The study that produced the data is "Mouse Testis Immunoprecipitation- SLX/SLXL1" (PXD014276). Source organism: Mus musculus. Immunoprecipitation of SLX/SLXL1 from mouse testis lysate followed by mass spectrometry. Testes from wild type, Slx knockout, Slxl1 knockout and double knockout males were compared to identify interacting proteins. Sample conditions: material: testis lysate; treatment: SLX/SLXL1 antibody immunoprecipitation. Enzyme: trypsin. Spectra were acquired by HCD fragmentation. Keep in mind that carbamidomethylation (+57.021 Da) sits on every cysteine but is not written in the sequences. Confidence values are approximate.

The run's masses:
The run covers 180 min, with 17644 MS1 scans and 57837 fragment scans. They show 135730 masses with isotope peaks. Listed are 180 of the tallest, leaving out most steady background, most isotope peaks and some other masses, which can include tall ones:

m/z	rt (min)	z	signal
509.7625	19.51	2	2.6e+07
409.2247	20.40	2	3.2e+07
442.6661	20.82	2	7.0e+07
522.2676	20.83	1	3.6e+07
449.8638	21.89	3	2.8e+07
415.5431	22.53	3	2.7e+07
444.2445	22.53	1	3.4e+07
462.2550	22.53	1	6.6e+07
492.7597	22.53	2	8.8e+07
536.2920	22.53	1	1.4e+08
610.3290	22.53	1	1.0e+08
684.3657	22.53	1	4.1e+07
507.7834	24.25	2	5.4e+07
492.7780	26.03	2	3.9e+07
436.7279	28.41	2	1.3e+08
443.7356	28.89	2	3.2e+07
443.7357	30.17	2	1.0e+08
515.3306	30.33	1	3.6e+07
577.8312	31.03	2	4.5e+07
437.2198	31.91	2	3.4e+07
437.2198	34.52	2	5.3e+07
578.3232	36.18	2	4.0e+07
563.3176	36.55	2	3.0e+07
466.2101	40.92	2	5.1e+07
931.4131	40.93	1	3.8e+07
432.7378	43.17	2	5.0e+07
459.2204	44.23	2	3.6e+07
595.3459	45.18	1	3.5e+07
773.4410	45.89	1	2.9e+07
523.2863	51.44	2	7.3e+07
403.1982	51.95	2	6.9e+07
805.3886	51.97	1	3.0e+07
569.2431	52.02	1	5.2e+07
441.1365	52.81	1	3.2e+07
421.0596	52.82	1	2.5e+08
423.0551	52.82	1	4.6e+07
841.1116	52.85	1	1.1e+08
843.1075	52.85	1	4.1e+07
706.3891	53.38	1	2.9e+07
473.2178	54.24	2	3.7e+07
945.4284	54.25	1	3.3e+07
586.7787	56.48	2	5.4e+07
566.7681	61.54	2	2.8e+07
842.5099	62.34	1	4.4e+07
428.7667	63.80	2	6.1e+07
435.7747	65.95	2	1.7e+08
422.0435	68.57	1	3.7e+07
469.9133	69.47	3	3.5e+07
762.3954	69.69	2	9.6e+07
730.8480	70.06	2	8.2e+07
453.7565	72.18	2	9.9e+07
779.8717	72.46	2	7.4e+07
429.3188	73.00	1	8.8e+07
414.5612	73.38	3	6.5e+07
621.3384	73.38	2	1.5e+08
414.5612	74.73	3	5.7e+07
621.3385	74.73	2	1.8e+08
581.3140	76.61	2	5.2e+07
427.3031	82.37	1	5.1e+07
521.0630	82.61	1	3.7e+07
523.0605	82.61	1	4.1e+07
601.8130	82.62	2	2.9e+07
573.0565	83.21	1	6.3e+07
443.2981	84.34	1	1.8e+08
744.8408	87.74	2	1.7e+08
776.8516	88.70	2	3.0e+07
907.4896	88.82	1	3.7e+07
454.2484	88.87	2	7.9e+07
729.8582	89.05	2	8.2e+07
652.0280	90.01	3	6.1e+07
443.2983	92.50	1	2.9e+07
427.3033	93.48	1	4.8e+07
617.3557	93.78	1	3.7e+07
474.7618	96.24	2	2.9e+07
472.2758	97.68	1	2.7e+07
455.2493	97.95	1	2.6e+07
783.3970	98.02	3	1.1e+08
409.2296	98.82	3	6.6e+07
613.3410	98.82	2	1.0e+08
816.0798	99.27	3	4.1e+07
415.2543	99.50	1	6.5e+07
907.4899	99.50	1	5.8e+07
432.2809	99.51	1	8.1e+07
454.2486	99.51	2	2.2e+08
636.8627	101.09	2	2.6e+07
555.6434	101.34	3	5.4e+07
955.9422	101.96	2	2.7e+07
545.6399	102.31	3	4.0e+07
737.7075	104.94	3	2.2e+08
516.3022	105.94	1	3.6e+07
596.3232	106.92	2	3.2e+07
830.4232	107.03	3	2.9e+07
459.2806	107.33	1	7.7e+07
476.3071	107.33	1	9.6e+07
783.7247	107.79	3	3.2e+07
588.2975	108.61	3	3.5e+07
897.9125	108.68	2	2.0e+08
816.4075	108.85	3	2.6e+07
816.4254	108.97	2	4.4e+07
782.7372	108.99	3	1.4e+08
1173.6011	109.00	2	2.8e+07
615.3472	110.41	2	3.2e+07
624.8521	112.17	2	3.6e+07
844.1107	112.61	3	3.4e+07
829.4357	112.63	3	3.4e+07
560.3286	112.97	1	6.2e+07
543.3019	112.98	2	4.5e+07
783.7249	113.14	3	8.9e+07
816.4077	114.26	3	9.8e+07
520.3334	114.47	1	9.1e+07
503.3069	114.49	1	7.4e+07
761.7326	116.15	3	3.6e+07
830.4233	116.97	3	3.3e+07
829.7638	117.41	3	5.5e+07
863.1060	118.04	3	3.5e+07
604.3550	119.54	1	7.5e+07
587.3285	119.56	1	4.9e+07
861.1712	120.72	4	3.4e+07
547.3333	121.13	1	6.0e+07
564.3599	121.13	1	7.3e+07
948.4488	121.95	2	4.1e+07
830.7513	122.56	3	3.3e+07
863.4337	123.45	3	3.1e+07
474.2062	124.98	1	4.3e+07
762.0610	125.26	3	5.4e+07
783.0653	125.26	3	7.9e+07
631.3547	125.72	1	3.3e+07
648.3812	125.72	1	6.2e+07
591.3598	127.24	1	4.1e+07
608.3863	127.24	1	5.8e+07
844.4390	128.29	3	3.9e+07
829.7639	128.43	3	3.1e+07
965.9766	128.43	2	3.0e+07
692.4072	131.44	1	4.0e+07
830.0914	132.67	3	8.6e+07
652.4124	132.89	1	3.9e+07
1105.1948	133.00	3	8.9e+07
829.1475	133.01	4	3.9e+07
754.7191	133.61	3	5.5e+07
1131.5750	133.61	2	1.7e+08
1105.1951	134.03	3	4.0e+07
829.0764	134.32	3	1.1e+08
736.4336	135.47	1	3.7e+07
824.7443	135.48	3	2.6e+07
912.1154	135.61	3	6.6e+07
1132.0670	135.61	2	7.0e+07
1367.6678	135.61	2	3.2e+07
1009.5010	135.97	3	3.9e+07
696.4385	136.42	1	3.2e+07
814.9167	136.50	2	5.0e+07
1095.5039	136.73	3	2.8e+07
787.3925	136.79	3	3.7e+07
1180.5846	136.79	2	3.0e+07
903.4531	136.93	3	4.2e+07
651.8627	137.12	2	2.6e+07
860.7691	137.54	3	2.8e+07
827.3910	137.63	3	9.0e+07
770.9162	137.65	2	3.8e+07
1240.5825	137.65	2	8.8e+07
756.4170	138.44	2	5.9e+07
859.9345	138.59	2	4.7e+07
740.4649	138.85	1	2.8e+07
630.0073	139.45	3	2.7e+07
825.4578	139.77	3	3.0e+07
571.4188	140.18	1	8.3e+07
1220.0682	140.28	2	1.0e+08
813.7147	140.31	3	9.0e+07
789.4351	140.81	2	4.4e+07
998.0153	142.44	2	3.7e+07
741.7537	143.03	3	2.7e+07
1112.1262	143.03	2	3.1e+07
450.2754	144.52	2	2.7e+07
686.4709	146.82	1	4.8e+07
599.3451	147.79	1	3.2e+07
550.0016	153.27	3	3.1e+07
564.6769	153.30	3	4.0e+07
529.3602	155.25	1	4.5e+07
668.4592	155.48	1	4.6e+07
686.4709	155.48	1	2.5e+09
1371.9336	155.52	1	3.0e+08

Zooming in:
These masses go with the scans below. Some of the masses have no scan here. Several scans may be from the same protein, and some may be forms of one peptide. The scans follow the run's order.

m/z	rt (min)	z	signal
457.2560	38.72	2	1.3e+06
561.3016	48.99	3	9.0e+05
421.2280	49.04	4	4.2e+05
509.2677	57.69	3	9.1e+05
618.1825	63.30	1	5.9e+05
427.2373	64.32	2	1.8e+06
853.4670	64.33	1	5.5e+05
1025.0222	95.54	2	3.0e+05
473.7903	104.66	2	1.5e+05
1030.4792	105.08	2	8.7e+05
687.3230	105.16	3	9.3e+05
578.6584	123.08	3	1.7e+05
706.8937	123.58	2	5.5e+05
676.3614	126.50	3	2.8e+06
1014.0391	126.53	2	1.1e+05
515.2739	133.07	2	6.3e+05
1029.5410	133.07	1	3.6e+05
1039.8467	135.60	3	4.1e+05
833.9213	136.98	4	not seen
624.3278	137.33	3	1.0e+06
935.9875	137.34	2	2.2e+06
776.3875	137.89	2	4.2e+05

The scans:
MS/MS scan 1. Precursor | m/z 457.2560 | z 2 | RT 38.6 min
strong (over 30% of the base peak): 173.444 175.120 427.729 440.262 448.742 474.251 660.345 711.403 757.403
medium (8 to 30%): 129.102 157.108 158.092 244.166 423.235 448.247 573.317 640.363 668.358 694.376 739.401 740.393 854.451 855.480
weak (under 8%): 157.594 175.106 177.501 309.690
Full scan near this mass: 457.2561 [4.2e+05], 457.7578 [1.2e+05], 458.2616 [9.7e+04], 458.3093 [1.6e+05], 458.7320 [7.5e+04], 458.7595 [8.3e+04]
First choice: RPSVPMAR
Conf.: 99%
Peaks accounted for: 157.108 = y1-H2O; 158.092 = y1-NH3; 175.120 = y1; 423.235 = b4-NH3; 440.262 = b4; 448.247 = p-H2O++; 448.742 = p-NH3++; 474.251 = y4; 573.317 = y5; 640.363 = a6; 660.345 = y6; 668.358 = b6; 711.403 = a7; 739.401 = b7; 757.403 = y7

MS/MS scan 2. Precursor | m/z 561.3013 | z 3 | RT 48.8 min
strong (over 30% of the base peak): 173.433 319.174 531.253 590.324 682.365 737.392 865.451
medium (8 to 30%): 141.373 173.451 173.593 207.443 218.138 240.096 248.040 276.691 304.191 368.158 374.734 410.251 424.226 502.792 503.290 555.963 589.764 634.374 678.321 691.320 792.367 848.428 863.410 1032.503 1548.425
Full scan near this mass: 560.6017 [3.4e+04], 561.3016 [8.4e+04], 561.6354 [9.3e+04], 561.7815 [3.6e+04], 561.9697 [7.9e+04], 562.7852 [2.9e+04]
First choice: RRPAVAPAANFPDSGR
Conf.: 90%
Peaks accounted for: 319.174 = y3; 374.734 = b7++; 410.251 = b8++; 502.792 = b10++; 503.290 = b10++ isotope; 531.253 = y5; 634.374 = b6-NH3; 678.321 = y6; 682.365 = b13++; 792.367 = y7; 863.410 = y8

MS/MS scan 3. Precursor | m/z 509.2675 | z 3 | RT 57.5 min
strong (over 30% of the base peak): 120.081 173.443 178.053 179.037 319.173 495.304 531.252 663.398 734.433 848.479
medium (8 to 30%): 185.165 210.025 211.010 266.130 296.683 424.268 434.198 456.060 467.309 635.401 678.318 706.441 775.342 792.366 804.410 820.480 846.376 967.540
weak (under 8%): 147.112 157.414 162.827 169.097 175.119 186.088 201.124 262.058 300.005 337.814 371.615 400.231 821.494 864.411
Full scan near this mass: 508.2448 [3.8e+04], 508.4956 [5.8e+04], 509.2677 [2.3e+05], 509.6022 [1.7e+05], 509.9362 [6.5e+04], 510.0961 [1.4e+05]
Relative to scan 2, this peptide measures about 156.10 Da lighter. Recurring here: that scan's y3, y5, y6 and y7. Moved by the same mass, divided by the ion's charge: that scan's b7++ to 296.683 (b6++ here).
First choice: RPAVAPAANFPDSGR
Conf.: 99%
Peaks accounted for: 120.081 = F immonium; 169.097 = int PA; 175.119 = y1; 186.088 = int AN; 266.130 = y5++; 296.683 = b6++; 319.173 = y3; 424.268 = b4; 434.198 = y4; 467.309 = a5; 495.304 = b5; 531.252 = y5; 635.401 = a7; 663.398 = b7; 678.318 = y6; 706.441 = a8; 734.433 = b8; 775.342 = y7-NH3; 792.366 = y7; 820.480 = a9; 846.376 = y8-NH3; 848.479 = b9

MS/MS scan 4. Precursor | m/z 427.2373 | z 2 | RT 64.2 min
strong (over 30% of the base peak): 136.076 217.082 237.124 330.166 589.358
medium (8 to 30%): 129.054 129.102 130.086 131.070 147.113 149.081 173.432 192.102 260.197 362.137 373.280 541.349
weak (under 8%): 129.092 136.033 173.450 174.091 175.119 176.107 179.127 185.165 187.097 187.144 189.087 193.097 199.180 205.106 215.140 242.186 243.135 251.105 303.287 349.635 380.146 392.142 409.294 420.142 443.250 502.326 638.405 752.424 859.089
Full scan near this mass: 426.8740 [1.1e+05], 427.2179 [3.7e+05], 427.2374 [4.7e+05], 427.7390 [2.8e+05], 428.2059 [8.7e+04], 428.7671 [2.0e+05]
First choice: TYSELLK
Conf.: 99%
Peaks accounted for: 129.102 = y1-H2O; 130.086 = y1-NH3; 136.076 = Y immonium; 147.113 = y1; 189.087 = int SE-CO; 215.140 = int EL-CO; 217.082 = int SE; 237.124 = a2; 242.186 = y2-H2O; 243.135 = int EL; 251.105 = int YS; 260.197 = y2; 330.166 = int SEL; 362.137 = int YSE-H2O; 373.280 = y3; 380.146 = int YSE; 443.250 = int SELL; 502.326 = y4; 589.358 = y5; 752.424 = y6

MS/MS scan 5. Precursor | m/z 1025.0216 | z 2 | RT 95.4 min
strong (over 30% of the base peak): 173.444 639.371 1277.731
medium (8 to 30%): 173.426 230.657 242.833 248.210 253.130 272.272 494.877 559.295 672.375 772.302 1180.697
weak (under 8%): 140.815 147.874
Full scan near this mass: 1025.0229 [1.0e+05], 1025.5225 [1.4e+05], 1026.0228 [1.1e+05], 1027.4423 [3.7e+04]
First choice: SPTN(deam)GGAGEPPGQLLLQQQR
Conf.: 60%
Other possibilities: another sequence or form, 40%
Peaks accounted for: 559.295 = y4; 639.371 = y11++; 672.375 = y5; 772.302 = b9; 1180.697 = y10; 1277.731 = y11

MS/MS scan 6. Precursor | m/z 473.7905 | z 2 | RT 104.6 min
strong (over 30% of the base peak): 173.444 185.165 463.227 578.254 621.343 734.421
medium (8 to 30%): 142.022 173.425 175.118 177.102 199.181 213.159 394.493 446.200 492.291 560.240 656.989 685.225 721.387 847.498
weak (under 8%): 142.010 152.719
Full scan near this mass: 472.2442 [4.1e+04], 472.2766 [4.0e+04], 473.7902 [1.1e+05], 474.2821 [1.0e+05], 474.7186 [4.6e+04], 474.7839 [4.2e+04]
First choice: VLLEFVAR
Conf.: 99%
Peaks accounted for: 175.118 = y1; 185.165 = a2; 213.159 = b2; 492.291 = y4; 621.343 = y5; 734.421 = y6; 847.498 = y7

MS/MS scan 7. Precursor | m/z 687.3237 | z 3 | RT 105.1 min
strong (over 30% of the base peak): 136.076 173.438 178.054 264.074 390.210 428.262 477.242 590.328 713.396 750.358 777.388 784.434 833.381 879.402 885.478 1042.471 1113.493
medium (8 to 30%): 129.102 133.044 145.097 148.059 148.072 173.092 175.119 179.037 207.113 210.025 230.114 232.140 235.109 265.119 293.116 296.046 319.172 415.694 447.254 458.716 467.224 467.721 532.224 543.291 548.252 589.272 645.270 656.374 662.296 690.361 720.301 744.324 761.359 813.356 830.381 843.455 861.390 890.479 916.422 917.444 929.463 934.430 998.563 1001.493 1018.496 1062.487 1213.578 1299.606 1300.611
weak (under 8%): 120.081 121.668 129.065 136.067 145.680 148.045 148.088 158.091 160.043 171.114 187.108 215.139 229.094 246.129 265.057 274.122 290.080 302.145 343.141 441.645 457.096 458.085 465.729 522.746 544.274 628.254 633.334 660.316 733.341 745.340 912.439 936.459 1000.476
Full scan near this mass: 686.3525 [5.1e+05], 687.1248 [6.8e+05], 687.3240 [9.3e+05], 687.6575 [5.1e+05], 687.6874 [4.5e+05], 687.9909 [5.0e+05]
First choice: TAFNNNVSVAYECLSASGR
Conf.: 99%
Peaks accounted for: 120.081 = F immonium; 133.044 = C(cam) immonium; 136.076 = Y immonium; 145.097 = a2; 158.091 = y1-NH3; 171.114 = int VA; 173.092 = b2; 175.119 = y1; 187.108 = int VS; 207.113 = int AY-CO; 229.094 = int NN; 232.140 = y2; 235.109 = int AY; 246.129 = int CL-CO; 265.119 = int YE-CO; 274.122 = int CL; 290.080 = int EC; 293.116 = int YE; 302.145 = b3-H2O; 319.172 = y3; 390.210 = y4; 477.242 = y5; 548.252 = b5; 590.328 = y6; 645.270 = b6-NH3; 662.296 = b6; 733.341 = y7-NH3; 744.324 = b7-NH3; 750.358 = y7; 761.359 = b7; 830.381 = b8-H2O; 861.390 = y8-H2O; 879.402 = y8; 929.463 = b9-H2O; 1000.476 = b10-H2O; 1018.496 = b10; 1042.471 = y9; 1113.493 = y10; 1299.606 = y12; 1300.611 = y12 isotope
Likely also present: KACGDSTLTQITAGLDPVGR, 3+, precursor 687.35. Ions: 428.262 = y4; 543.291 = y5; 656.374 = y6; 713.396 = y7; 720.301 = b7; 784.434 = y8; 833.381 = b8; 885.478 = y9; 934.430 = b9; 998.563 = y10; 1062.487 = b10

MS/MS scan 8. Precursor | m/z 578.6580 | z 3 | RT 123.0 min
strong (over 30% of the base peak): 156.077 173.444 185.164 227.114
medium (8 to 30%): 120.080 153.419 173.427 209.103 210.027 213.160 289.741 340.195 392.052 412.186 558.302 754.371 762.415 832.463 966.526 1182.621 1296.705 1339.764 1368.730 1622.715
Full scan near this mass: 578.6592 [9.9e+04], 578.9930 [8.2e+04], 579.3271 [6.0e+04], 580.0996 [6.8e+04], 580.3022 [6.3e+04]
First choice: VLEIRPEEPIAFLAH
Conf.: 90%
Peaks accounted for: 120.080 = F immonium; 156.077 = y1; 185.164 = a2; 209.103 = y2-H2O; 213.160 = b2; 227.114 = y2; 340.195 = y3; 558.302 = y5; 966.526 = b8

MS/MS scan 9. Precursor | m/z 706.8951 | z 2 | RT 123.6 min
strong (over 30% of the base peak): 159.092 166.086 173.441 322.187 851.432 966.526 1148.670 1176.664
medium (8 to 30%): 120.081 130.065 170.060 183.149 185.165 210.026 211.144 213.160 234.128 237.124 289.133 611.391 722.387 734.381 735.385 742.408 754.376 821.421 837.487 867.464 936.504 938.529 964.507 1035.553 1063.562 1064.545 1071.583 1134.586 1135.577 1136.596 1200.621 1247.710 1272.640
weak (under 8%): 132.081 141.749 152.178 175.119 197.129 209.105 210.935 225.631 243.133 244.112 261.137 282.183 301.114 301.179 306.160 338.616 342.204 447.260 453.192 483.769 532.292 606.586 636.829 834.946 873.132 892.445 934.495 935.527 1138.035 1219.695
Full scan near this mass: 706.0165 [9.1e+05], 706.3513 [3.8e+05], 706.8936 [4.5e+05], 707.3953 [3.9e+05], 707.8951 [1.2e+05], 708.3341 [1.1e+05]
Compared with scan 8, the neutral mass is about 321.18 Da lighter. Shared peaks include scan 8's b2 and b8. Moved by the same mass: that scan's y5 to 237.124 (y2 here).
First choice: VLEIRPEEPIAF
Conf.: 99%
Peaks accounted for: 120.081 = F immonium; 166.086 = y1; 185.165 = a2; 213.160 = b2; 237.124 = y2; 282.183 = int PIA; 342.204 = b3; 447.260 = y4; 483.769 = b8++; 532.292 = b9++; 611.391 = b5; 837.487 = b7; 938.529 = a8; 966.526 = b8; 1071.583 = y9; 1148.670 = a10; 1176.664 = b10; 1200.621 = y10; 1247.710 = b11

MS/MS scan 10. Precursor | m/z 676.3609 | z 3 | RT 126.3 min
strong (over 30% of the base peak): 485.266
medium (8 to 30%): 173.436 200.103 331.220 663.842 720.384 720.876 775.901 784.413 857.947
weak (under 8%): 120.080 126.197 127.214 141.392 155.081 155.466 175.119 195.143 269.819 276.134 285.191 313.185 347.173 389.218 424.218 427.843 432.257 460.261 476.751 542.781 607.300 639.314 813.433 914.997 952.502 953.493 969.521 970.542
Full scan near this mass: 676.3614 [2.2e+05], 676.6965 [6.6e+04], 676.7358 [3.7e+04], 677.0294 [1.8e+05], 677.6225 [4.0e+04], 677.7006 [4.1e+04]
First choice: AGALFQLLEDPGQAVADRR
Conf.: 99%
Peaks accounted for: 120.080 = F immonium; 155.081 = int PG; 175.119 = y1; 200.103 = b3; 276.134 = int FQ; 285.191 = a4; 313.185 = b4; 331.220 = y2; 389.218 = int LFQ; 460.261 = b5; 476.751 = y9-NH3++; 485.266 = y9++; 542.781 = y10++; 607.300 = y11++; 663.842 = y12++; 720.384 = y13++; 775.901 = y14-NH3++; 784.413 = y14++; 857.947 = y15++; 952.502 = y9-NH3; 969.521 = y9

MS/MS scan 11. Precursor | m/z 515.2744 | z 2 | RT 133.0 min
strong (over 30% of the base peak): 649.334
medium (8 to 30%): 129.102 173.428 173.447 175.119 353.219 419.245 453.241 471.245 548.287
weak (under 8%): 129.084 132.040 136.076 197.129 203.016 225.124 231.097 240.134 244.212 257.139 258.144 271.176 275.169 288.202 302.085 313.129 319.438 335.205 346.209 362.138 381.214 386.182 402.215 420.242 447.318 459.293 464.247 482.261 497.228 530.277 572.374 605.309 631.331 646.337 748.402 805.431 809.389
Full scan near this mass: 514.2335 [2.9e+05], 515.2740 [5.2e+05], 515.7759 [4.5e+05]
First choice: (pyro)-QLGVTEMLR
Conf.: 99%
Peaks accounted for: 175.119 = y1; 197.129 = a2; 225.124 = b2; 231.097 = int TE; 240.134 = int GVT-H2O; 258.144 = int GVT; 271.176 = y2-NH3; 288.202 = y2; 353.219 = a4; 362.138 = int TEM; 381.214 = b4; 402.215 = y3-NH3; 419.245 = y3; 464.247 = b5-H2O; 482.261 = b5; 530.277 = y4-H2O; 548.287 = y4; 631.331 = y5-H2O; 649.334 = y5; 748.402 = y6; 805.431 = y7
Likely also present: TFHIFYYLLAGAK, 3+, precursor 515.28. Ions: 275.169 = y3; 346.209 = y4; 386.182 = b3; 459.293 = y5; 572.374 = y6; 646.337 = b5

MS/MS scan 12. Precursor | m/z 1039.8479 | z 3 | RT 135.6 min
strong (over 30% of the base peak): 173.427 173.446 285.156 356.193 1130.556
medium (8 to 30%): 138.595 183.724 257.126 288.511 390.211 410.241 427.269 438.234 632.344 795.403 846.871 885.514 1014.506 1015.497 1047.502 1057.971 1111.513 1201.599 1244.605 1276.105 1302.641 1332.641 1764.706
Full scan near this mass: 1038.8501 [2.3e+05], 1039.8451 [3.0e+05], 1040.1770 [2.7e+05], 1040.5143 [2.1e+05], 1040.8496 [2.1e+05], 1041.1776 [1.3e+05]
First choice: VGQAVLDTLEGALSAGDM(ox)ATAPTHYLEAGSR
Conf.: 90%
Peaks accounted for: 257.126 = int GQA; 285.156 = b3; 356.193 = b4; 390.211 = y4; 438.234 = b5-NH3; 632.344 = y6; 795.403 = y7; 1015.497 = y9-H2O; 1130.556 = y10; 1201.599 = y11; 1302.641 = y12

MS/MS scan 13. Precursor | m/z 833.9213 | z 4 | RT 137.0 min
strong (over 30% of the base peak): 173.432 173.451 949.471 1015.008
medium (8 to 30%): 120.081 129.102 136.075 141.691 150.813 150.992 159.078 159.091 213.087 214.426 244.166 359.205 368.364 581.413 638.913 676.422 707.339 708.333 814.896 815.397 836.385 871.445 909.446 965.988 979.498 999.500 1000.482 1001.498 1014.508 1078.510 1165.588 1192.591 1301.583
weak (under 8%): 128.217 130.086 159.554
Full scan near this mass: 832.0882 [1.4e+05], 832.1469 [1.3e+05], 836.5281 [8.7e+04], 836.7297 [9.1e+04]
First choice: unknown

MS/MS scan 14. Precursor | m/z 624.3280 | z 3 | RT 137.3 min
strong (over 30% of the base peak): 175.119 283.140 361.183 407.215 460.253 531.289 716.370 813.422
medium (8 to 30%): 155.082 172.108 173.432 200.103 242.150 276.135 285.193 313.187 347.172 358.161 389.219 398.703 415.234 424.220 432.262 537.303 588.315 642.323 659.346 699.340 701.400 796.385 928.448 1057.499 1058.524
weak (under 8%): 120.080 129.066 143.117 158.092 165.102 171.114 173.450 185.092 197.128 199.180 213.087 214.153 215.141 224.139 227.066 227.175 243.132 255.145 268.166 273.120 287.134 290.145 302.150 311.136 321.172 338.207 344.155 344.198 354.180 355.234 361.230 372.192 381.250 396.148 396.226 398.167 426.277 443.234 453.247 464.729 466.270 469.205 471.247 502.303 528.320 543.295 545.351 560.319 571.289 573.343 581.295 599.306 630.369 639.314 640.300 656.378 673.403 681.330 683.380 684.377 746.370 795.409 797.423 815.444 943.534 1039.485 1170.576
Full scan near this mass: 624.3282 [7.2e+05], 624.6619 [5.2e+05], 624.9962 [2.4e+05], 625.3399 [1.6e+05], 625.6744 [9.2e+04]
Against scan 10, the neutral mass is about 156.10 Da lighter. Recurring here: that scan's b3, b4, b5 and y1. Moved by the same mass, divided by the ion's charge: scan 10's y9 to 813.422 (y8 here), y9++ to 407.215 (y8++ here), y10++ to 464.729 (y9++ here).
First choice: AGALFQLLEDPGQAVADR
Conf.: 99%
Peaks accounted for: 120.080 = F immonium; 129.066 = b2; 143.117 = int AV-CO; 155.082 = int PG; 158.092 = y1-NH3; 171.114 = int AV; 172.108 = a3; 175.119 = y1; 185.092 = int DP-CO; 199.180 = int LL-CO; 200.103 = b3; 213.087 = int DP; 215.141 = int LE-CO; 227.175 = int LL; 242.150 = int QL; 243.132 = int LE; 273.120 = y2-NH3; 276.135 = int FQ; 283.140 = int PGQ; 285.193 = a4; 290.145 = y2; 313.187 = b4; 321.172 = y6-H2O++; 344.155 = y3-NH3; 354.180 = int PGQA; 355.234 = int QLL; 358.161 = int LED; 361.183 = y3; 389.219 = int LFQ; 398.167 = int DPGQ; 398.703 = y8-NH3++; 407.215 = y8++; 432.262 = a5; 453.247 = int PGQAV; 460.253 = b5; 464.729 = y9++; 471.247 = int LLED; 502.303 = int LFQL; 531.289 = y5; 560.319 = a6; 571.289 = b6-NH3; 588.315 = b6; 659.346 = y6; 673.403 = a7; 684.377 = b7-NH3; 699.340 = y7-NH3; 701.400 = b7; 716.370 = y7; 795.409 = y8-H2O; 813.422 = y8; 928.448 = y9; 943.534 = b9; 1039.485 = y10-H2O; 1057.499 = y10; 1170.576 = y11

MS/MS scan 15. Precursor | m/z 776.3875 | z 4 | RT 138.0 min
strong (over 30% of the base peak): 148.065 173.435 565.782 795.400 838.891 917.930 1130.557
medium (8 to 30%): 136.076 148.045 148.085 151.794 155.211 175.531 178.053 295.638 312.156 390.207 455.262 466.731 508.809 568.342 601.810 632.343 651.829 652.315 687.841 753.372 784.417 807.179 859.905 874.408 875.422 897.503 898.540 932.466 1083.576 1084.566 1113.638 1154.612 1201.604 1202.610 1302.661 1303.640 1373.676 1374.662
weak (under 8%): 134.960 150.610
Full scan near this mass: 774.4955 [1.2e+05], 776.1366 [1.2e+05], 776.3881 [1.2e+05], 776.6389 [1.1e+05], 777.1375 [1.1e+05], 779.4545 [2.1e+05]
First choice: VGQAVLDTLEGALSAGDMATAPTHYLEAGSR at M+1
Conf.: 99%
Peaks accounted for: 136.076 = Y immonium; 390.207 = y4; 455.262 = b5; 466.731 = y8++; 565.782 = y10++; 568.342 = b6; 632.343 = y6; 651.829 = y12++; 784.417 = b8; 795.400 = y7; 838.891 = y16++; 874.408 = y17++; 897.503 = b9; 917.930 = y18++; 932.466 = y8; 1083.576 = b11; 1130.557 = y10; 1154.612 = b12; 1201.604 = y11; 1202.610 = y11 isotope; 1302.661 = y12; 1373.676 = y13

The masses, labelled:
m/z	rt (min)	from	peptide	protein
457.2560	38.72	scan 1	RPSVPMAR	Tpgs1
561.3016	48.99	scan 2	RRPAVAPAANFPDSGR	Tpgs1
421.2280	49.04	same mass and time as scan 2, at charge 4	RRPAVAPAANFPDSGR	Tpgs1
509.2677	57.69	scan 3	RPAVAPAANFPDSGR	Tpgs1
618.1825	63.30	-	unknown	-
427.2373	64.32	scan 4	TYSELLK	Tpgs1
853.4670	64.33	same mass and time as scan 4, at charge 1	TYSELLK	Tpgs1
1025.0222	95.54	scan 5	SPTN(deam)GGAGEPPGQLLLQQQR (uncertain)	Tpgs1, if the peptide is right
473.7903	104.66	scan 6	VLLEFVAR	Tpgs1
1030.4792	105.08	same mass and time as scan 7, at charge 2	TAFNNNVSVAYECLSASGR	Tpgs1
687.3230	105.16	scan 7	TAFNNNVSVAYECLSASGR	Tpgs1
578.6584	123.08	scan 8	VLEIRPEEPIAFLAH	Tpgs1
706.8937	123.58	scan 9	VLEIRPEEPIAF	Tpgs1
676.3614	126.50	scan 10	AGALFQLLEDPGQAVADRR	Tpgs1
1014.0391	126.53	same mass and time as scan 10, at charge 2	AGALFQLLEDPGQAVADRR	Tpgs1
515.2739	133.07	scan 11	(pyro)-QLGVTEMLR	Tpgs1
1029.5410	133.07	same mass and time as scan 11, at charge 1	(pyro)-QLGVTEMLR	Tpgs1
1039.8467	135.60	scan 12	VGQAVLDTLEGALSAGDM(ox)ATAPTHYLEAGSR	Tpgs1
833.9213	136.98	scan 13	unknown	-
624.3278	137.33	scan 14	AGALFQLLEDPGQAVADR	Tpgs1
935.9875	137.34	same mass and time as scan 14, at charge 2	AGALFQLLEDPGQAVADR	Tpgs1
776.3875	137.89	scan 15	VGQAVLDTLEGALSAGDMATAPTHYLEAGSR at M+1	Tpgs1

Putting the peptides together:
- Scans 1, 2, 3, 4, 6, 7, 8, 9, 10, 11, 12, 14 and 15: 12 peptides of Tubulin polyglutamylase complex subunit 1 (Tpgs1, Q99MS8). These scans cover residues 19-34, 53-61, 67-81, 126-144, 154-160, 202-259 and 277-284 of its 303 residues. Scan 5 may belong here too.